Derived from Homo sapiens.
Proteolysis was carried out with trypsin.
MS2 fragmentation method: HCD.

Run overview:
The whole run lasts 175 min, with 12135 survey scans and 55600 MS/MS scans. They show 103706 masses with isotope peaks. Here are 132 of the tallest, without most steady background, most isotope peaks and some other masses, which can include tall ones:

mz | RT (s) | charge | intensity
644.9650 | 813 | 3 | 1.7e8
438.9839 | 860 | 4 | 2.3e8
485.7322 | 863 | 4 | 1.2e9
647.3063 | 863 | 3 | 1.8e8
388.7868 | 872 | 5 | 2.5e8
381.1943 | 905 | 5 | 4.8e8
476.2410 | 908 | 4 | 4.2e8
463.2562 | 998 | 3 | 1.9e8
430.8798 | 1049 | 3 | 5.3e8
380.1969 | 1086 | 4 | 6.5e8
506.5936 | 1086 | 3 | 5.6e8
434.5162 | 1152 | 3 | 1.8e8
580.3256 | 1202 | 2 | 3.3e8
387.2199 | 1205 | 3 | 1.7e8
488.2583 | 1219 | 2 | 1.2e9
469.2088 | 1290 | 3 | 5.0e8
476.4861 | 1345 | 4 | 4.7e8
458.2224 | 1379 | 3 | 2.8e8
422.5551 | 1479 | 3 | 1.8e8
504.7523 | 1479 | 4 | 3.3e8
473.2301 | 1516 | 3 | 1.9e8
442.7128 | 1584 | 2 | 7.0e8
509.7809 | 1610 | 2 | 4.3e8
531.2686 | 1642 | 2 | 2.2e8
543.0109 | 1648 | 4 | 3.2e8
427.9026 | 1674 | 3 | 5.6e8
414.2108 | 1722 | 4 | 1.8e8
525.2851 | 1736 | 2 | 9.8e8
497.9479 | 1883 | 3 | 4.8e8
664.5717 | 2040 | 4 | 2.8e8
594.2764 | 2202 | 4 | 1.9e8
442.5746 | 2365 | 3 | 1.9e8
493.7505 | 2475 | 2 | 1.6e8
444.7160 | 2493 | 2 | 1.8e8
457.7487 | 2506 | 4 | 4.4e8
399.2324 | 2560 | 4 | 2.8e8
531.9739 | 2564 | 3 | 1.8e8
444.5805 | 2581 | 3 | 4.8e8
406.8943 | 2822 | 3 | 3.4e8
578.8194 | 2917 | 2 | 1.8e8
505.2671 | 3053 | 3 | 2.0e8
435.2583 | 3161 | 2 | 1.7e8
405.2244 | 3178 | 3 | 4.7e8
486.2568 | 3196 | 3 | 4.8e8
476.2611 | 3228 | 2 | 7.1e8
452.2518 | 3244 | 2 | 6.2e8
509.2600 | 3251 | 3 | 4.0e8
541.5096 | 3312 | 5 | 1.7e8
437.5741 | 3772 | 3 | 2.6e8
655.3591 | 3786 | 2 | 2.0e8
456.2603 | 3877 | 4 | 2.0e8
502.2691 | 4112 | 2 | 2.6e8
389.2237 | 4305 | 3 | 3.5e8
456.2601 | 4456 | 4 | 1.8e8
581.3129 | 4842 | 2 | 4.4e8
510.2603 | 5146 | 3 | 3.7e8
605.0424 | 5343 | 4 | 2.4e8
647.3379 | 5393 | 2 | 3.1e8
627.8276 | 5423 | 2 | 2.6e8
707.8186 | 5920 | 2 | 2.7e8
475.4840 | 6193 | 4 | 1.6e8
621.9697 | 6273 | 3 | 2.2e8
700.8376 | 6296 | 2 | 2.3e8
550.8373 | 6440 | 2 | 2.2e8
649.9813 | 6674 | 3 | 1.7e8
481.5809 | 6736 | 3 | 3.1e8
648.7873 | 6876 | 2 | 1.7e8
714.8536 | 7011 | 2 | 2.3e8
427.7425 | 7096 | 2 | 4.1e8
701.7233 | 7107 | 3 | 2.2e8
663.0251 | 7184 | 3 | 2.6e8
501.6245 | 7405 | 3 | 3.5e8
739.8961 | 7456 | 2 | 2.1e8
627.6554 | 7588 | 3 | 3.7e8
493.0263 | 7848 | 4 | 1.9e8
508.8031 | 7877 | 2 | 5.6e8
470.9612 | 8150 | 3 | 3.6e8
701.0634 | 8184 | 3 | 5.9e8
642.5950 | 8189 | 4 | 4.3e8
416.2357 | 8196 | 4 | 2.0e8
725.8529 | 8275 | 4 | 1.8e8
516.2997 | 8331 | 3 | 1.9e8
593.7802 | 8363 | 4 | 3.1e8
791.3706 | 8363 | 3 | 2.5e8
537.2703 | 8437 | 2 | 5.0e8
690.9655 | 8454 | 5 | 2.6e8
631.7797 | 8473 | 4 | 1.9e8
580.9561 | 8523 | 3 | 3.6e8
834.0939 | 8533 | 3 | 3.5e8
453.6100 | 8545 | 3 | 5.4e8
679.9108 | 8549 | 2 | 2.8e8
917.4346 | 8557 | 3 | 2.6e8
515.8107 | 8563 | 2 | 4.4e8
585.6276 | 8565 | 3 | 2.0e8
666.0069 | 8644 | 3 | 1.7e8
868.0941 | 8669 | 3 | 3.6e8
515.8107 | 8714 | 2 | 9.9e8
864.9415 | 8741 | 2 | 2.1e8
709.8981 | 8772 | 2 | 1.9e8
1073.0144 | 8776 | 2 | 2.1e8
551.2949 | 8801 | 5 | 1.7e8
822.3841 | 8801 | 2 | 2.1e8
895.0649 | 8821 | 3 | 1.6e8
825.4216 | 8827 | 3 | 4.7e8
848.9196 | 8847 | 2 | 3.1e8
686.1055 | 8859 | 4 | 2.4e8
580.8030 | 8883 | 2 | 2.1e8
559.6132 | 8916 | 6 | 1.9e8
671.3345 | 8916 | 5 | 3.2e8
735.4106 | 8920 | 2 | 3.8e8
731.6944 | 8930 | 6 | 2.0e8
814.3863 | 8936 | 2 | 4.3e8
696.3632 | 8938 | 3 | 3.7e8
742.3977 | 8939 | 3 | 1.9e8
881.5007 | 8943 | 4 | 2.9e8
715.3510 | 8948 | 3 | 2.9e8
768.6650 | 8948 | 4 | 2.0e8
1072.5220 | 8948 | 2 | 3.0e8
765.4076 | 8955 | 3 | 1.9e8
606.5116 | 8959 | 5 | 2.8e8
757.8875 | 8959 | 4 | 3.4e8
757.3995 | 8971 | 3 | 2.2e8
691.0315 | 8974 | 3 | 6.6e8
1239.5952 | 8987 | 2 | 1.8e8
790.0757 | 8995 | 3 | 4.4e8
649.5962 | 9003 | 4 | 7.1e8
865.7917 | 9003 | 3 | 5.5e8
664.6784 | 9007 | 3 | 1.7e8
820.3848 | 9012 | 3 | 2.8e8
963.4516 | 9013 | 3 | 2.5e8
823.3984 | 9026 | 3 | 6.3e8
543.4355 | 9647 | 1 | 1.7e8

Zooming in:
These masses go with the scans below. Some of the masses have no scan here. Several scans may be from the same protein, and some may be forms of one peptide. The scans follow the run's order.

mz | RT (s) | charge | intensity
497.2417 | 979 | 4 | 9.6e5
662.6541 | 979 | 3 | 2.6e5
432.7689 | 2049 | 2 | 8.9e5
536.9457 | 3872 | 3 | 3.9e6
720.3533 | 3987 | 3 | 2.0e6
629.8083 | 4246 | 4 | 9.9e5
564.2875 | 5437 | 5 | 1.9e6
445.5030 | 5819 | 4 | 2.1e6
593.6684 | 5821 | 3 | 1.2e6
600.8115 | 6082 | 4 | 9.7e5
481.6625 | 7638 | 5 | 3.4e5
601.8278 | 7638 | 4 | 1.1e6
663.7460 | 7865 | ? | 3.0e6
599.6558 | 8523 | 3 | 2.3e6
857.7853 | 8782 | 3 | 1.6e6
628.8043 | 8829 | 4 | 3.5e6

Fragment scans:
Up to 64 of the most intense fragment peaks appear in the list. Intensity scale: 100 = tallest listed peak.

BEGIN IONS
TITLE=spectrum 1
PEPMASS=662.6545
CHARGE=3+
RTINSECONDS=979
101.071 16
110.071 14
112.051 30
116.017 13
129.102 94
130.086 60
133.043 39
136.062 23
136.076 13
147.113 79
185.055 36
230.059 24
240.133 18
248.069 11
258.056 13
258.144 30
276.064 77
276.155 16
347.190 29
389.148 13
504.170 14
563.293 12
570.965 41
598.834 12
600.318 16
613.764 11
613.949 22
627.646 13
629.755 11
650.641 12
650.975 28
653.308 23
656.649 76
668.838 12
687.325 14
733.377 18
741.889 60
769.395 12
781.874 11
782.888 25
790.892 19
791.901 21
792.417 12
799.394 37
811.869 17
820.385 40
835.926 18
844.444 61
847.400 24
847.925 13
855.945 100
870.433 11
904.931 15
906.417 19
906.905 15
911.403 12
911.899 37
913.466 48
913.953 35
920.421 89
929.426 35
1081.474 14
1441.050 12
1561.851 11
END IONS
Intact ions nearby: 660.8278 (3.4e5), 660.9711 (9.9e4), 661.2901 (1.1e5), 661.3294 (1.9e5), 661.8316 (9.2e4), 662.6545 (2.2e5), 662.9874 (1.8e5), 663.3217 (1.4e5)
Peak labels:
y1 +K: 147.11
y2 +E: 276.16
y3 +A: 347.19
y6 +RHE: 769.40
y7 +T: 870.43
y12++: 741.89
y13++ +D: 799.39
y14++ +L: 855.95
y14+++: 570.97
y15++ +D: 913.47
b2 +C[Carbamidomethyl]D: 276.06
b3 +L: 389.15
b4 +D: 504.17
b11++: 687.33
b13++ +HE: 820.39
b15++ +AE: 920.42
y1-H2O: 129.10
y1-NH3: 130.09
y2-H2O: 258.14
y12-NH3++: 733.38
y13-NH3++: 790.89
y15-NH3++: 904.93
b2-H2O: 258.06
b13-NH3++: 811.87
b14-NH3++: 847.40
b15-H2O++: 911.40
b15-NH3++: 911.90
a1: 133.04
a2: 248.07
prec-H2O+++: 656.65
imm. Q: 101.07
imm. H: 110.07
Hits:
- C[Carbamidomethyl]DLDTQRQVTRHEAEK	confident
Protein: Ras-related protein Rab-39B (RAB39B, Q96DA2)

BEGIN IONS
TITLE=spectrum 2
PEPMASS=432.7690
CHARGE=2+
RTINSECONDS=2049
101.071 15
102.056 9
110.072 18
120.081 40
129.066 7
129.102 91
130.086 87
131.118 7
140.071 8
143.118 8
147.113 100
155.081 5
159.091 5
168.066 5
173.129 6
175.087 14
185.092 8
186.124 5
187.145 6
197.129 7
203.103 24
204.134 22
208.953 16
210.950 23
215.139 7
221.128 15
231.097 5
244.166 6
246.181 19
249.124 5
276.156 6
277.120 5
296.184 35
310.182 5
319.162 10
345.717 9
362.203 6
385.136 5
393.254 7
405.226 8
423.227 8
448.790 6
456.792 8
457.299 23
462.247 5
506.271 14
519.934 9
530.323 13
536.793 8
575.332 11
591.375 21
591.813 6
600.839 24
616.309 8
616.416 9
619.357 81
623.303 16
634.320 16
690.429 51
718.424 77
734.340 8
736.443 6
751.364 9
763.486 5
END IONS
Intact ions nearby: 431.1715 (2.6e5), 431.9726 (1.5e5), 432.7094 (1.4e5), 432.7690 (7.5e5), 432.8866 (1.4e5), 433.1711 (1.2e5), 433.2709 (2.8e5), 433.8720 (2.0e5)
Peak labels:
y1 +K: 147.11
y2 +V: 246.18
y5 +RTL: 616.42
y6 +F: 763.49
b2 +TF: 249.12
b3 +R: 405.23
b4 +T: 506.27
b5 +L: 619.36
b5++: 310.18
b6 +V: 718.42
y1-H2O: 129.10
y1-NH3: 130.09
a2: 221.13
a6: 690.43
TL-CO internal: 187.15
TL-H2O internal: 197.13
TL internal: 215.14
imm. F: 120.08
Hits:
- TFRTLVK	confident
Protein: Voltage-dependent calcium channel subunit alpha-2/delta-1 (CACNA2D1, P54289)

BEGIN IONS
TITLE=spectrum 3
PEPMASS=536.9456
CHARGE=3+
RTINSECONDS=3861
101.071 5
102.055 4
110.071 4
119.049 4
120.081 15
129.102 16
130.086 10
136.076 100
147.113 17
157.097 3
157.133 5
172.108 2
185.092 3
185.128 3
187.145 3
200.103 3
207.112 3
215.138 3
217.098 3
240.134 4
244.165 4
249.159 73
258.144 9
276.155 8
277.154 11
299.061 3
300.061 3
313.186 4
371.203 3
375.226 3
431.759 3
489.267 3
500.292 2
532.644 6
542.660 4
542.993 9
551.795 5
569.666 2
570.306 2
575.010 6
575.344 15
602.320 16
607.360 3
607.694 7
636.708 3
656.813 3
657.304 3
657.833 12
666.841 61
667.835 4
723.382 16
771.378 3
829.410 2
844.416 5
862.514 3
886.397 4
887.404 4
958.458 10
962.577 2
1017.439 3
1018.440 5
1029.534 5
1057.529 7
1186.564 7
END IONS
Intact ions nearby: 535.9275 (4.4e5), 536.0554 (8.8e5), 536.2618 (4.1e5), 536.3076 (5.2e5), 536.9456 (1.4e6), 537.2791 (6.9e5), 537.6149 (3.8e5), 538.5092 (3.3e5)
Peak labels:
y1 +K: 147.11
y2 +E: 276.16
y3 +V: 375.23
y4 +N: 489.27
y10++: 551.80
y11++ +T: 602.32
y12++ +E: 666.84
y13++ +I: 723.38
b2 +YI: 277.15
y1-H2O: 129.10
y1-NH3: 130.09
y2-H2O: 258.14
y12-H2O++: 657.83
a2: 249.16
AI-CO internal: 157.13
AI internal: 185.13
imm. E: 102.06
imm. Y: 136.08
Hits:
- YIETSARDAINVEK	confident
Protein: Ras-related protein Rab-39B (RAB39B, Q96DA2)

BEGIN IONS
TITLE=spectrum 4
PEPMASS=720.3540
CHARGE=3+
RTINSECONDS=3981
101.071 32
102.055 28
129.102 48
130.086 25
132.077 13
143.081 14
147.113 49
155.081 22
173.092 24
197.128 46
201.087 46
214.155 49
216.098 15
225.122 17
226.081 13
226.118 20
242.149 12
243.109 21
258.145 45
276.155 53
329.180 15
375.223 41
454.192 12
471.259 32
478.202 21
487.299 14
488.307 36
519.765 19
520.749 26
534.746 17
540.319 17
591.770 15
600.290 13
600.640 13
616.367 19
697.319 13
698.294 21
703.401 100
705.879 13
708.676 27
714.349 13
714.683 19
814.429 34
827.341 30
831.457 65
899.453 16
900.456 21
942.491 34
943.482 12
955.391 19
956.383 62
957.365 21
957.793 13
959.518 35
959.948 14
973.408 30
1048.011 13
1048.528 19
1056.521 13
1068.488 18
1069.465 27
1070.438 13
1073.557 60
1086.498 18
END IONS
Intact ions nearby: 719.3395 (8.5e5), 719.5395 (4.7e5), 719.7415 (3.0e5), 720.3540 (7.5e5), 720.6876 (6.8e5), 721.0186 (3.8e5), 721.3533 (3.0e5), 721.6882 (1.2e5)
Peak labels:
y1 +K: 147.11
y2 +E: 276.16
y3 +V: 375.22
y4 +L: 488.31
y5 +Q: 616.37
y6 +S: 703.40
y7 +Q: 831.46
y8 +Q: 959.52
y9 +N: 1073.56
b2 +QL: 242.15
b8: 973.41
b9 +I: 1086.50
y1-H2O: 129.10
y1-NH3: 130.09
y2-H2O: 258.15
y7-NH3: 814.43
y8-NH3: 942.49
y8-H2O++: 471.26
y9-NH3: 1056.52
b2-NH3: 225.12
b4-H2O: 454.19
b6-H2O: 697.32
b6-NH3: 698.29
b7-NH3: 827.34
b8-H2O: 955.39
b8-NH3: 956.38
b8-H2O++: 478.20
b9-H2O: 1068.49
b9-NH3: 1069.47
b9-H2O++: 534.75
b10-H2O++: 591.77
a1: 101.07
a2: 214.16
a3: 329.18
prec-H2O+++: 714.35
prec-NH3+++: 714.68
QS internal: 216.10
NQ internal: 243.11
imm. E: 102.06
Hits:
- QLDDKDEEINQQSQLVEK	confident
Protein: Kinesin-1 heavy chain (KIF5B, P33176)

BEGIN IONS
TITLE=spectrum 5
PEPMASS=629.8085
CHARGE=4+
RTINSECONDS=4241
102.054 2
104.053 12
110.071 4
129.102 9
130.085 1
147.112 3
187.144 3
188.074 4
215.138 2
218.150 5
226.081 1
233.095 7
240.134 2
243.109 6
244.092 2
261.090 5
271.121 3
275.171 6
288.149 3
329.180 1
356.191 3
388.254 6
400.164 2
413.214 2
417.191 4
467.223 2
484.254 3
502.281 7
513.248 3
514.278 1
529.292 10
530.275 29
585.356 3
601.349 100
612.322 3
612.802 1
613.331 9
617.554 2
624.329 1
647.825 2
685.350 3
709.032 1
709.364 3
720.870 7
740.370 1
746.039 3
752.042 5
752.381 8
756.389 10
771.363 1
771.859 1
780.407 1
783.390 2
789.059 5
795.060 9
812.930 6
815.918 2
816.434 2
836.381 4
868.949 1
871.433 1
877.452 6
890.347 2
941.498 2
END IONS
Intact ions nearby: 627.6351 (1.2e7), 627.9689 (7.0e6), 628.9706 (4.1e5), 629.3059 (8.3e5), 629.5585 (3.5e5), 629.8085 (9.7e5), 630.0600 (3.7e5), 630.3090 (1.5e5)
Peak labels:
y1 +K: 147.11
y2 +A: 218.15
y4 +HE: 484.25
y11++: 685.35
y12++ +A: 720.87
y13++ +A: 756.39
y14++ +L: 812.93
y15++ +E: 877.45
y16++ +K: 941.50
y18+++ +NE: 709.03
y19+++ +E: 752.04
y20+++ +E: 795.06
b2 +ME: 261.09
b7: 890.35
y1-H2O: 129.10
y1-NH3: 130.09
y3-H2O: 329.18
y4-NH3: 467.22
a2: 233.10
imm. E: 102.05
imm. M: 104.05
imm. H: 110.07
y18+++ isotope: 709.36
y19+++ isotope: 752.38
Hits:
- MEENEKELAAC[Carbamidomethyl]QLRISQHEAK via the M+2 peak	confident
Protein: Kinesin-1 heavy chain (KIF5B, P33176)

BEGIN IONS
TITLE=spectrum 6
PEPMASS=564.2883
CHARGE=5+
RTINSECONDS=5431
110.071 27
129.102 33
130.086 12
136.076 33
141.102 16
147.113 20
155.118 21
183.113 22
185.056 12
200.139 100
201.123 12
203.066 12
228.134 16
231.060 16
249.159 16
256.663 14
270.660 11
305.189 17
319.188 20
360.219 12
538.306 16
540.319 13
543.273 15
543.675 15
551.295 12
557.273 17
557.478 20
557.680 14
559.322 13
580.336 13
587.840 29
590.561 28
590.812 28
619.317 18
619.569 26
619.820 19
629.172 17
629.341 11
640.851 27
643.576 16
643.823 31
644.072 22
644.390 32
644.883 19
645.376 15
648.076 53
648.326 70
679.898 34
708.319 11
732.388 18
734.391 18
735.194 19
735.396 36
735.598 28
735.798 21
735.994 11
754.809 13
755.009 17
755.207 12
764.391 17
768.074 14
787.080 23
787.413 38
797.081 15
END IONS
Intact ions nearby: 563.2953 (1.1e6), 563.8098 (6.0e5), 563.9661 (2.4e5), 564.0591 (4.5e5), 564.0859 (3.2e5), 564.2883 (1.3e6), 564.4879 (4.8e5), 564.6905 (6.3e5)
Peak labels: none
Hits: none found

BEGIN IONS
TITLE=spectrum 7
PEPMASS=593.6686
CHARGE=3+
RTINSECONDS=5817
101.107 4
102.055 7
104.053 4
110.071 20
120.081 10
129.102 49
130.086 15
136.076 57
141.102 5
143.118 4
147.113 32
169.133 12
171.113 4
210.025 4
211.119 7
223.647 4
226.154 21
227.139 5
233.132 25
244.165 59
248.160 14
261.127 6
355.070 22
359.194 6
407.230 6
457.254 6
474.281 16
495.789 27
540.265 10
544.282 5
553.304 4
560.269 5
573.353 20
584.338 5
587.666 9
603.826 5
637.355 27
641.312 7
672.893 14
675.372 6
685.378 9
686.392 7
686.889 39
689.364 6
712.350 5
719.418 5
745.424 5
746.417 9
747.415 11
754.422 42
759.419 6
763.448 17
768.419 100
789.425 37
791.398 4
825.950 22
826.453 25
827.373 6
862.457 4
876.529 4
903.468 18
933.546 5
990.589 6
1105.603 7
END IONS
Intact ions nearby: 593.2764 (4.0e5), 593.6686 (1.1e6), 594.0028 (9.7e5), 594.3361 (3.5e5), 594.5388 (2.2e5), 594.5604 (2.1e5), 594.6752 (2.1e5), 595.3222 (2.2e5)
Peak labels:
y1 +K: 147.11
y2 +P: 244.17
y3 +Y: 407.23
y6 +TRV: 763.45
y7 +I: 876.53
y8 +G: 933.55
y9++ +G: 495.79
y10 +D: 1105.60
y10++: 553.30
y11++ +T: 603.83
b4: 474.28
b5 +V: 573.35
b7 +TD: 789.43
b9 +GG: 903.47
b12++ +ITR: 637.36
b13++ +V: 686.89
b14++ +Y: 768.42
y1-H2O: 129.10
y1-NH3: 130.09
y2-H2O: 226.15
y2-NH3: 227.14
y6-NH3: 746.42
b2-NH3: 211.12
b4-NH3: 457.25
b14-H2O++: 759.42
prec-H2O+++: 587.67
GI-CO internal: 143.12
GI internal: 171.11
imm. K: 101.11
imm. F: 120.08
imm. Y: 136.08
Hits:
- ARFVVTDGGITRVYPK	confident
Protein: Voltage-dependent calcium channel subunit alpha-2/delta-1 (CACNA2D1, P54289)

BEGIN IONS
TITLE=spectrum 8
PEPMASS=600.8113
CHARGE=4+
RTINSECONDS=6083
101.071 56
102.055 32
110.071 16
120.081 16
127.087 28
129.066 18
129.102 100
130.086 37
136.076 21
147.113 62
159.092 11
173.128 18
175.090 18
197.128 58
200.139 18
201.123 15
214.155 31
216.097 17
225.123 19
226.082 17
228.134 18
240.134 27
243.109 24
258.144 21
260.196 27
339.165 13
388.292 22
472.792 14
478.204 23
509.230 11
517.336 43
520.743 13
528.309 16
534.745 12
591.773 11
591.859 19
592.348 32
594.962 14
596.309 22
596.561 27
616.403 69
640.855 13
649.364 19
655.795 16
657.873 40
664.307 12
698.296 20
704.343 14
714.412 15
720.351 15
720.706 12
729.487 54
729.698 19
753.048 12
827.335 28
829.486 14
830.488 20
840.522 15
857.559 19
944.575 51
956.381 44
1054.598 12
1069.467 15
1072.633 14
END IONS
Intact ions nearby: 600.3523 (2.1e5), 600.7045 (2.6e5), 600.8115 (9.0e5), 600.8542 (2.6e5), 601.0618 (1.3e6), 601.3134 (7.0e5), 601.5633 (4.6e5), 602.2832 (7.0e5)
Relative to scan 4, the neutral mass is about 241.18 Da heavier. The peaks in common include scan 4's y1. Moved by the same mass: scan 4's y2 to 517.34 (y4 here), y3 to 616.40 (y5 here), y4 to 729.49 (y6 here), y6 to 944.58 (y8 here), y7 to 1072.63 (y9 here).
Peak labels:
y1 +K: 147.11
y2 +L: 260.20
y3 +K: 388.29
y4 +E: 517.34
y5 +V: 616.40
y6 +L: 729.49
y8 +SQ: 944.58
y8++: 472.79
y9 +Q: 1072.63
y11++ +NQ: 657.87
y12++ +I: 714.41
y1-H2O: 129.10
y1-NH3: 130.09
y7-NH3: 840.52
y9-NH3++: 528.31
y11-NH3++: 649.36
b2-NH3: 225.12
b3-H2O: 339.17
b6-NH3: 698.30
b7-NH3: 827.34
b8-NH3: 956.38
b8-H2O++: 478.20
b9-NH3: 1069.47
b9-H2O++: 534.75
b10-H2O++: 591.77
b11-H2O++: 655.80
a1: 101.07
a2: 214.16
prec-H2O++++: 596.31
prec-NH3++++: 596.56
IN-CO internal: 200.14
QS internal: 216.10
IN internal: 228.13
EK-H2O internal: 240.13
NQ internal: 243.11
EK internal: 258.14
imm. E: 102.06
Hits:
- QLDDKDEEINQQSQLVEKLK	confident
Protein: Kinesin-1 heavy chain (KIF5B, P33176)

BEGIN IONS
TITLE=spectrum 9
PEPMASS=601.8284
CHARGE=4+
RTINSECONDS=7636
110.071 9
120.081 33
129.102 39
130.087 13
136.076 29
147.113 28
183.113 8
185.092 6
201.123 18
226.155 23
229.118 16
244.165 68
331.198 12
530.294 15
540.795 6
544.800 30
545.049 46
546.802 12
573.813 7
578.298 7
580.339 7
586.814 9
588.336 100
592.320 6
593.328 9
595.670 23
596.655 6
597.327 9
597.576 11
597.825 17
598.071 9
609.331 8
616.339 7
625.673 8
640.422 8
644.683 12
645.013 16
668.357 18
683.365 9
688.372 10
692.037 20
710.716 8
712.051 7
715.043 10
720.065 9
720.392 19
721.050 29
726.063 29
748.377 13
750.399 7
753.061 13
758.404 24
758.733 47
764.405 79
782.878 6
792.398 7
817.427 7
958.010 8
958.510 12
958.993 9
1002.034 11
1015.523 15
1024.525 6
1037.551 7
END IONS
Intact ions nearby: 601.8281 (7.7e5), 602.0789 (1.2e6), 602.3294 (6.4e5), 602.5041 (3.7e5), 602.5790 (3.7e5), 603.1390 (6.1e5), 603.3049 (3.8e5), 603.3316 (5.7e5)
Peak labels:
y1 +K: 147.11
y2 +P: 244.17
y3 +S: 331.20
y6 +GAA: 530.29
y15+++: 595.67
y17+++ +YD: 688.37
y18+++ +L: 726.06
y18++++: 544.80
y19+++ +D: 764.41
b2 +ID: 229.12
b12++: 817.43
b14+++ +IQ: 625.67
b15+++ +G: 644.68
b16++ +A: 1002.03
b16+++: 668.36
b17++ +A: 1037.55
b17+++: 692.04
b18+++ +S: 721.05
y1-H2O: 129.10
y1-NH3: 130.09
y2-H2O: 226.16
b15-NH3++: 958.01
a2: 201.12
prec-H2O++++: 597.33
prec-NH3++++: 597.58
SP internal: 185.09
imm. Y: 136.08
y18++++ isotope: 545.05
prec-NH3++++ isotope: 597.83
prec-NH3++++ 2nd isotope: 598.07
b15+++ isotope: 645.01
b15-NH3++ isotope: 958.51
Hits:
- IDLYDVRRRPWYIQGAASPK	confident
Protein: Voltage-dependent calcium channel subunit alpha-2/delta-1 (CACNA2D1, P54289)

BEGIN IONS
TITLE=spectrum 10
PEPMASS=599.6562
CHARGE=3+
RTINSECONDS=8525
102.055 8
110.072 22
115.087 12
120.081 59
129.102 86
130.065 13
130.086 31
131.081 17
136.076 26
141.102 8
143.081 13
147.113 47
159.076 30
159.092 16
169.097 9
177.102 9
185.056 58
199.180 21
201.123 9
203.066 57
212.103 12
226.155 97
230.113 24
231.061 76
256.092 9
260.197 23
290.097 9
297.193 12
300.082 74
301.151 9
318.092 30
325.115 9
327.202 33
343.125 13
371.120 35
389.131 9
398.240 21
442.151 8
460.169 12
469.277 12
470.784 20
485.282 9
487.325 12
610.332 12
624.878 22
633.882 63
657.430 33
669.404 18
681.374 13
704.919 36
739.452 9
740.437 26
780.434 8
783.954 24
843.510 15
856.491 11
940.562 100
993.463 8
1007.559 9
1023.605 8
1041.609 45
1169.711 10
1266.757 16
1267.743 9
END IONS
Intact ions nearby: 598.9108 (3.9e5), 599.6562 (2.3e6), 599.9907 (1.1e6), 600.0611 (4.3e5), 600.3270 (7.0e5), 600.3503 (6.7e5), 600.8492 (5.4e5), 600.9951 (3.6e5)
Peak labels:
y1 +K: 147.11
y2 +I: 260.20
y4 +NI: 487.33
y6 +GI: 657.43
y7 +W: 843.51
y8 +P: 940.56
y8++: 470.78
y9 +T: 1041.61
y10 +K: 1169.71
y11 +P: 1266.76
y11++: 633.88
y12++ +A: 669.40
y13++ +A: 704.92
y14++ +A: 740.44
y15++ +S: 783.95
b2 +DD: 231.06
b3 +S: 318.09
b4 +A: 389.13
b5 +A: 460.17
y1-H2O: 129.10
y1-NH3: 130.09
y9-H2O: 1023.61
y11-H2O++: 624.88
b3-H2O: 300.08
b4-H2O: 371.12
a2: 203.07
a3: 290.10
AA-CO internal: 115.09
SA-CO internal: 131.08
AP-CO internal: 141.10
AA internal: 143.08
SA internal: 159.08
AP internal: 169.10
SAA-H2O internal: 212.10
PK internal: 226.16
SAA internal: 230.11
APK internal: 297.19
SAAA internal: 301.15
PKT internal: 327.20
APKT internal: 398.24
PKTPW internal: 610.33
PWGINI internal: 681.37
imm. W: 159.09
Hits:
- DDSAAAPKTPWGINIIK	confident
Protein: Rho GTPase-activating protein 23 (ARHGAP23, Q9P227)

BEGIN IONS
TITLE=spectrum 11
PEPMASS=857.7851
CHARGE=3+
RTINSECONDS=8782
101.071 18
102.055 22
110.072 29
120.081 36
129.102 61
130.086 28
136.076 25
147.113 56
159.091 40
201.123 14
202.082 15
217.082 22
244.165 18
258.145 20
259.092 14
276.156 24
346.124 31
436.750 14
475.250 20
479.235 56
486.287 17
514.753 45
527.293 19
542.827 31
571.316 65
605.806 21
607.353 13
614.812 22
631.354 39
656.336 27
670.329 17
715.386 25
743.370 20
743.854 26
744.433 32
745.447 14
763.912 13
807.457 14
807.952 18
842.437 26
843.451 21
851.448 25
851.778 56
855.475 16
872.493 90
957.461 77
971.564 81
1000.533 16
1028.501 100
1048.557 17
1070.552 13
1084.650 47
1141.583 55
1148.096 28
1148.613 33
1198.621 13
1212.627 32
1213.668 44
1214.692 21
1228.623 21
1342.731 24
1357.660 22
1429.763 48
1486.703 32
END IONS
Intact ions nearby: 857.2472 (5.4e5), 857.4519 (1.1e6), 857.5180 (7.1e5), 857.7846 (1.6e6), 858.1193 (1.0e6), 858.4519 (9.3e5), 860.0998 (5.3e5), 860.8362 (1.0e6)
Peak labels:
y1 +K: 147.11
y2 +E: 276.16
y4 +AQ: 475.25
y5 +R: 631.35
y6 +L: 744.43
y7 +Q: 872.49
y7++: 436.75
y8 +V: 971.56
y8++: 486.29
y9 +L: 1084.65
y9++: 542.83
y10++ +E: 607.35
y11 +E: 1342.73
y12 +S: 1429.76
y12++: 715.39
b4: 527.29
b5 +E: 656.34
b6 +S: 743.37
b7 +V: 842.44
b8 +D: 957.46
b8++: 479.24
b9 +A: 1028.50
b9++: 514.75
b10 +L: 1141.58
b11 +S: 1228.62
b11++: 614.81
b12 +E: 1357.66
b13 +E: 1486.70
b13++: 743.85
b18++: 1048.56
b20++ +AQ: 1148.10
b21++ +E: 1212.63
y1-H2O: 129.10
y1-NH3: 130.09
y2-H2O: 258.15
y7-NH3: 855.48
y21-H2O++: 1198.62
b11-H2O++: 605.81
b12-H2O++: 670.33
prec-H2O+++: 851.45
prec-NH3+++: 851.78
LS internal: 201.12
ES internal: 217.08
EE internal: 259.09
EES internal: 346.12
imm. Q: 101.07
imm. E: 102.06
Hits:
- RQLEESVDALSEELVQLRAQEK via the M+1 peak	confident
Protein: Kinesin-1 heavy chain (KIF5B, P33176)

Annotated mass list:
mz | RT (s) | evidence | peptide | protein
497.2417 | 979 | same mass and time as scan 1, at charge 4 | C[Carbamidomethyl]DLDTQRQVTRHEAEK | RAB39B
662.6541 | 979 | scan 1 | C[Carbamidomethyl]DLDTQRQVTRHEAEK | RAB39B
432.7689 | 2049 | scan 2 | TFRTLVK | CACNA2D1
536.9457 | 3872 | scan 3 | YIETSARDAINVEK | RAB39B
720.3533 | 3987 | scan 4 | QLDDKDEEINQQSQLVEK | KIF5B
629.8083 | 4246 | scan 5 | MEENEKELAAC[Carbamidomethyl]QLRISQHEAK via the M+2 peak | KIF5B
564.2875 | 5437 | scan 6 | unknown | -
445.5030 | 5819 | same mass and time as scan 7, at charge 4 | ARFVVTDGGITRVYPK | CACNA2D1
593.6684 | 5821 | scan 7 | ARFVVTDGGITRVYPK | CACNA2D1
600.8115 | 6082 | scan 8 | QLDDKDEEINQQSQLVEKLK | KIF5B
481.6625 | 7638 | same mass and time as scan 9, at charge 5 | IDLYDVRRRPWYIQGAASPK | CACNA2D1
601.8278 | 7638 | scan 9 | IDLYDVRRRPWYIQGAASPK | CACNA2D1
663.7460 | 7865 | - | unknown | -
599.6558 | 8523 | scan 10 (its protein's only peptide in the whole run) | DDSAAAPKTPWGINIIK | ARHGAP23 (rests on one peptide)
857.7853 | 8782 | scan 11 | RQLEESVDALSEELVQLRAQEK via the M+1 peak | KIF5B
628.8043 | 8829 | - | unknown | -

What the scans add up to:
- Scans 1 and 3: 2 peptides of Ras-related protein Rab-39B (RAB39B, Q96DA2). These scans cover residues 125-140 and 149-162 of its 213 residues.
- Scans 2, 7 and 9: 3 peptides of Voltage-dependent calcium channel subunit alpha-2/delta-1 (CACNA2D1, P54289). These scans cover residues 233-252, 587-593 and 731-746 of its 1103 residues.
- Scans 4, 5, 8 and 11: 4 peptides of Kinesin-1 heavy chain (KIF5B, P33176). These scans cover residues 431-450, 622-642 and 658-679 of its 963 residues.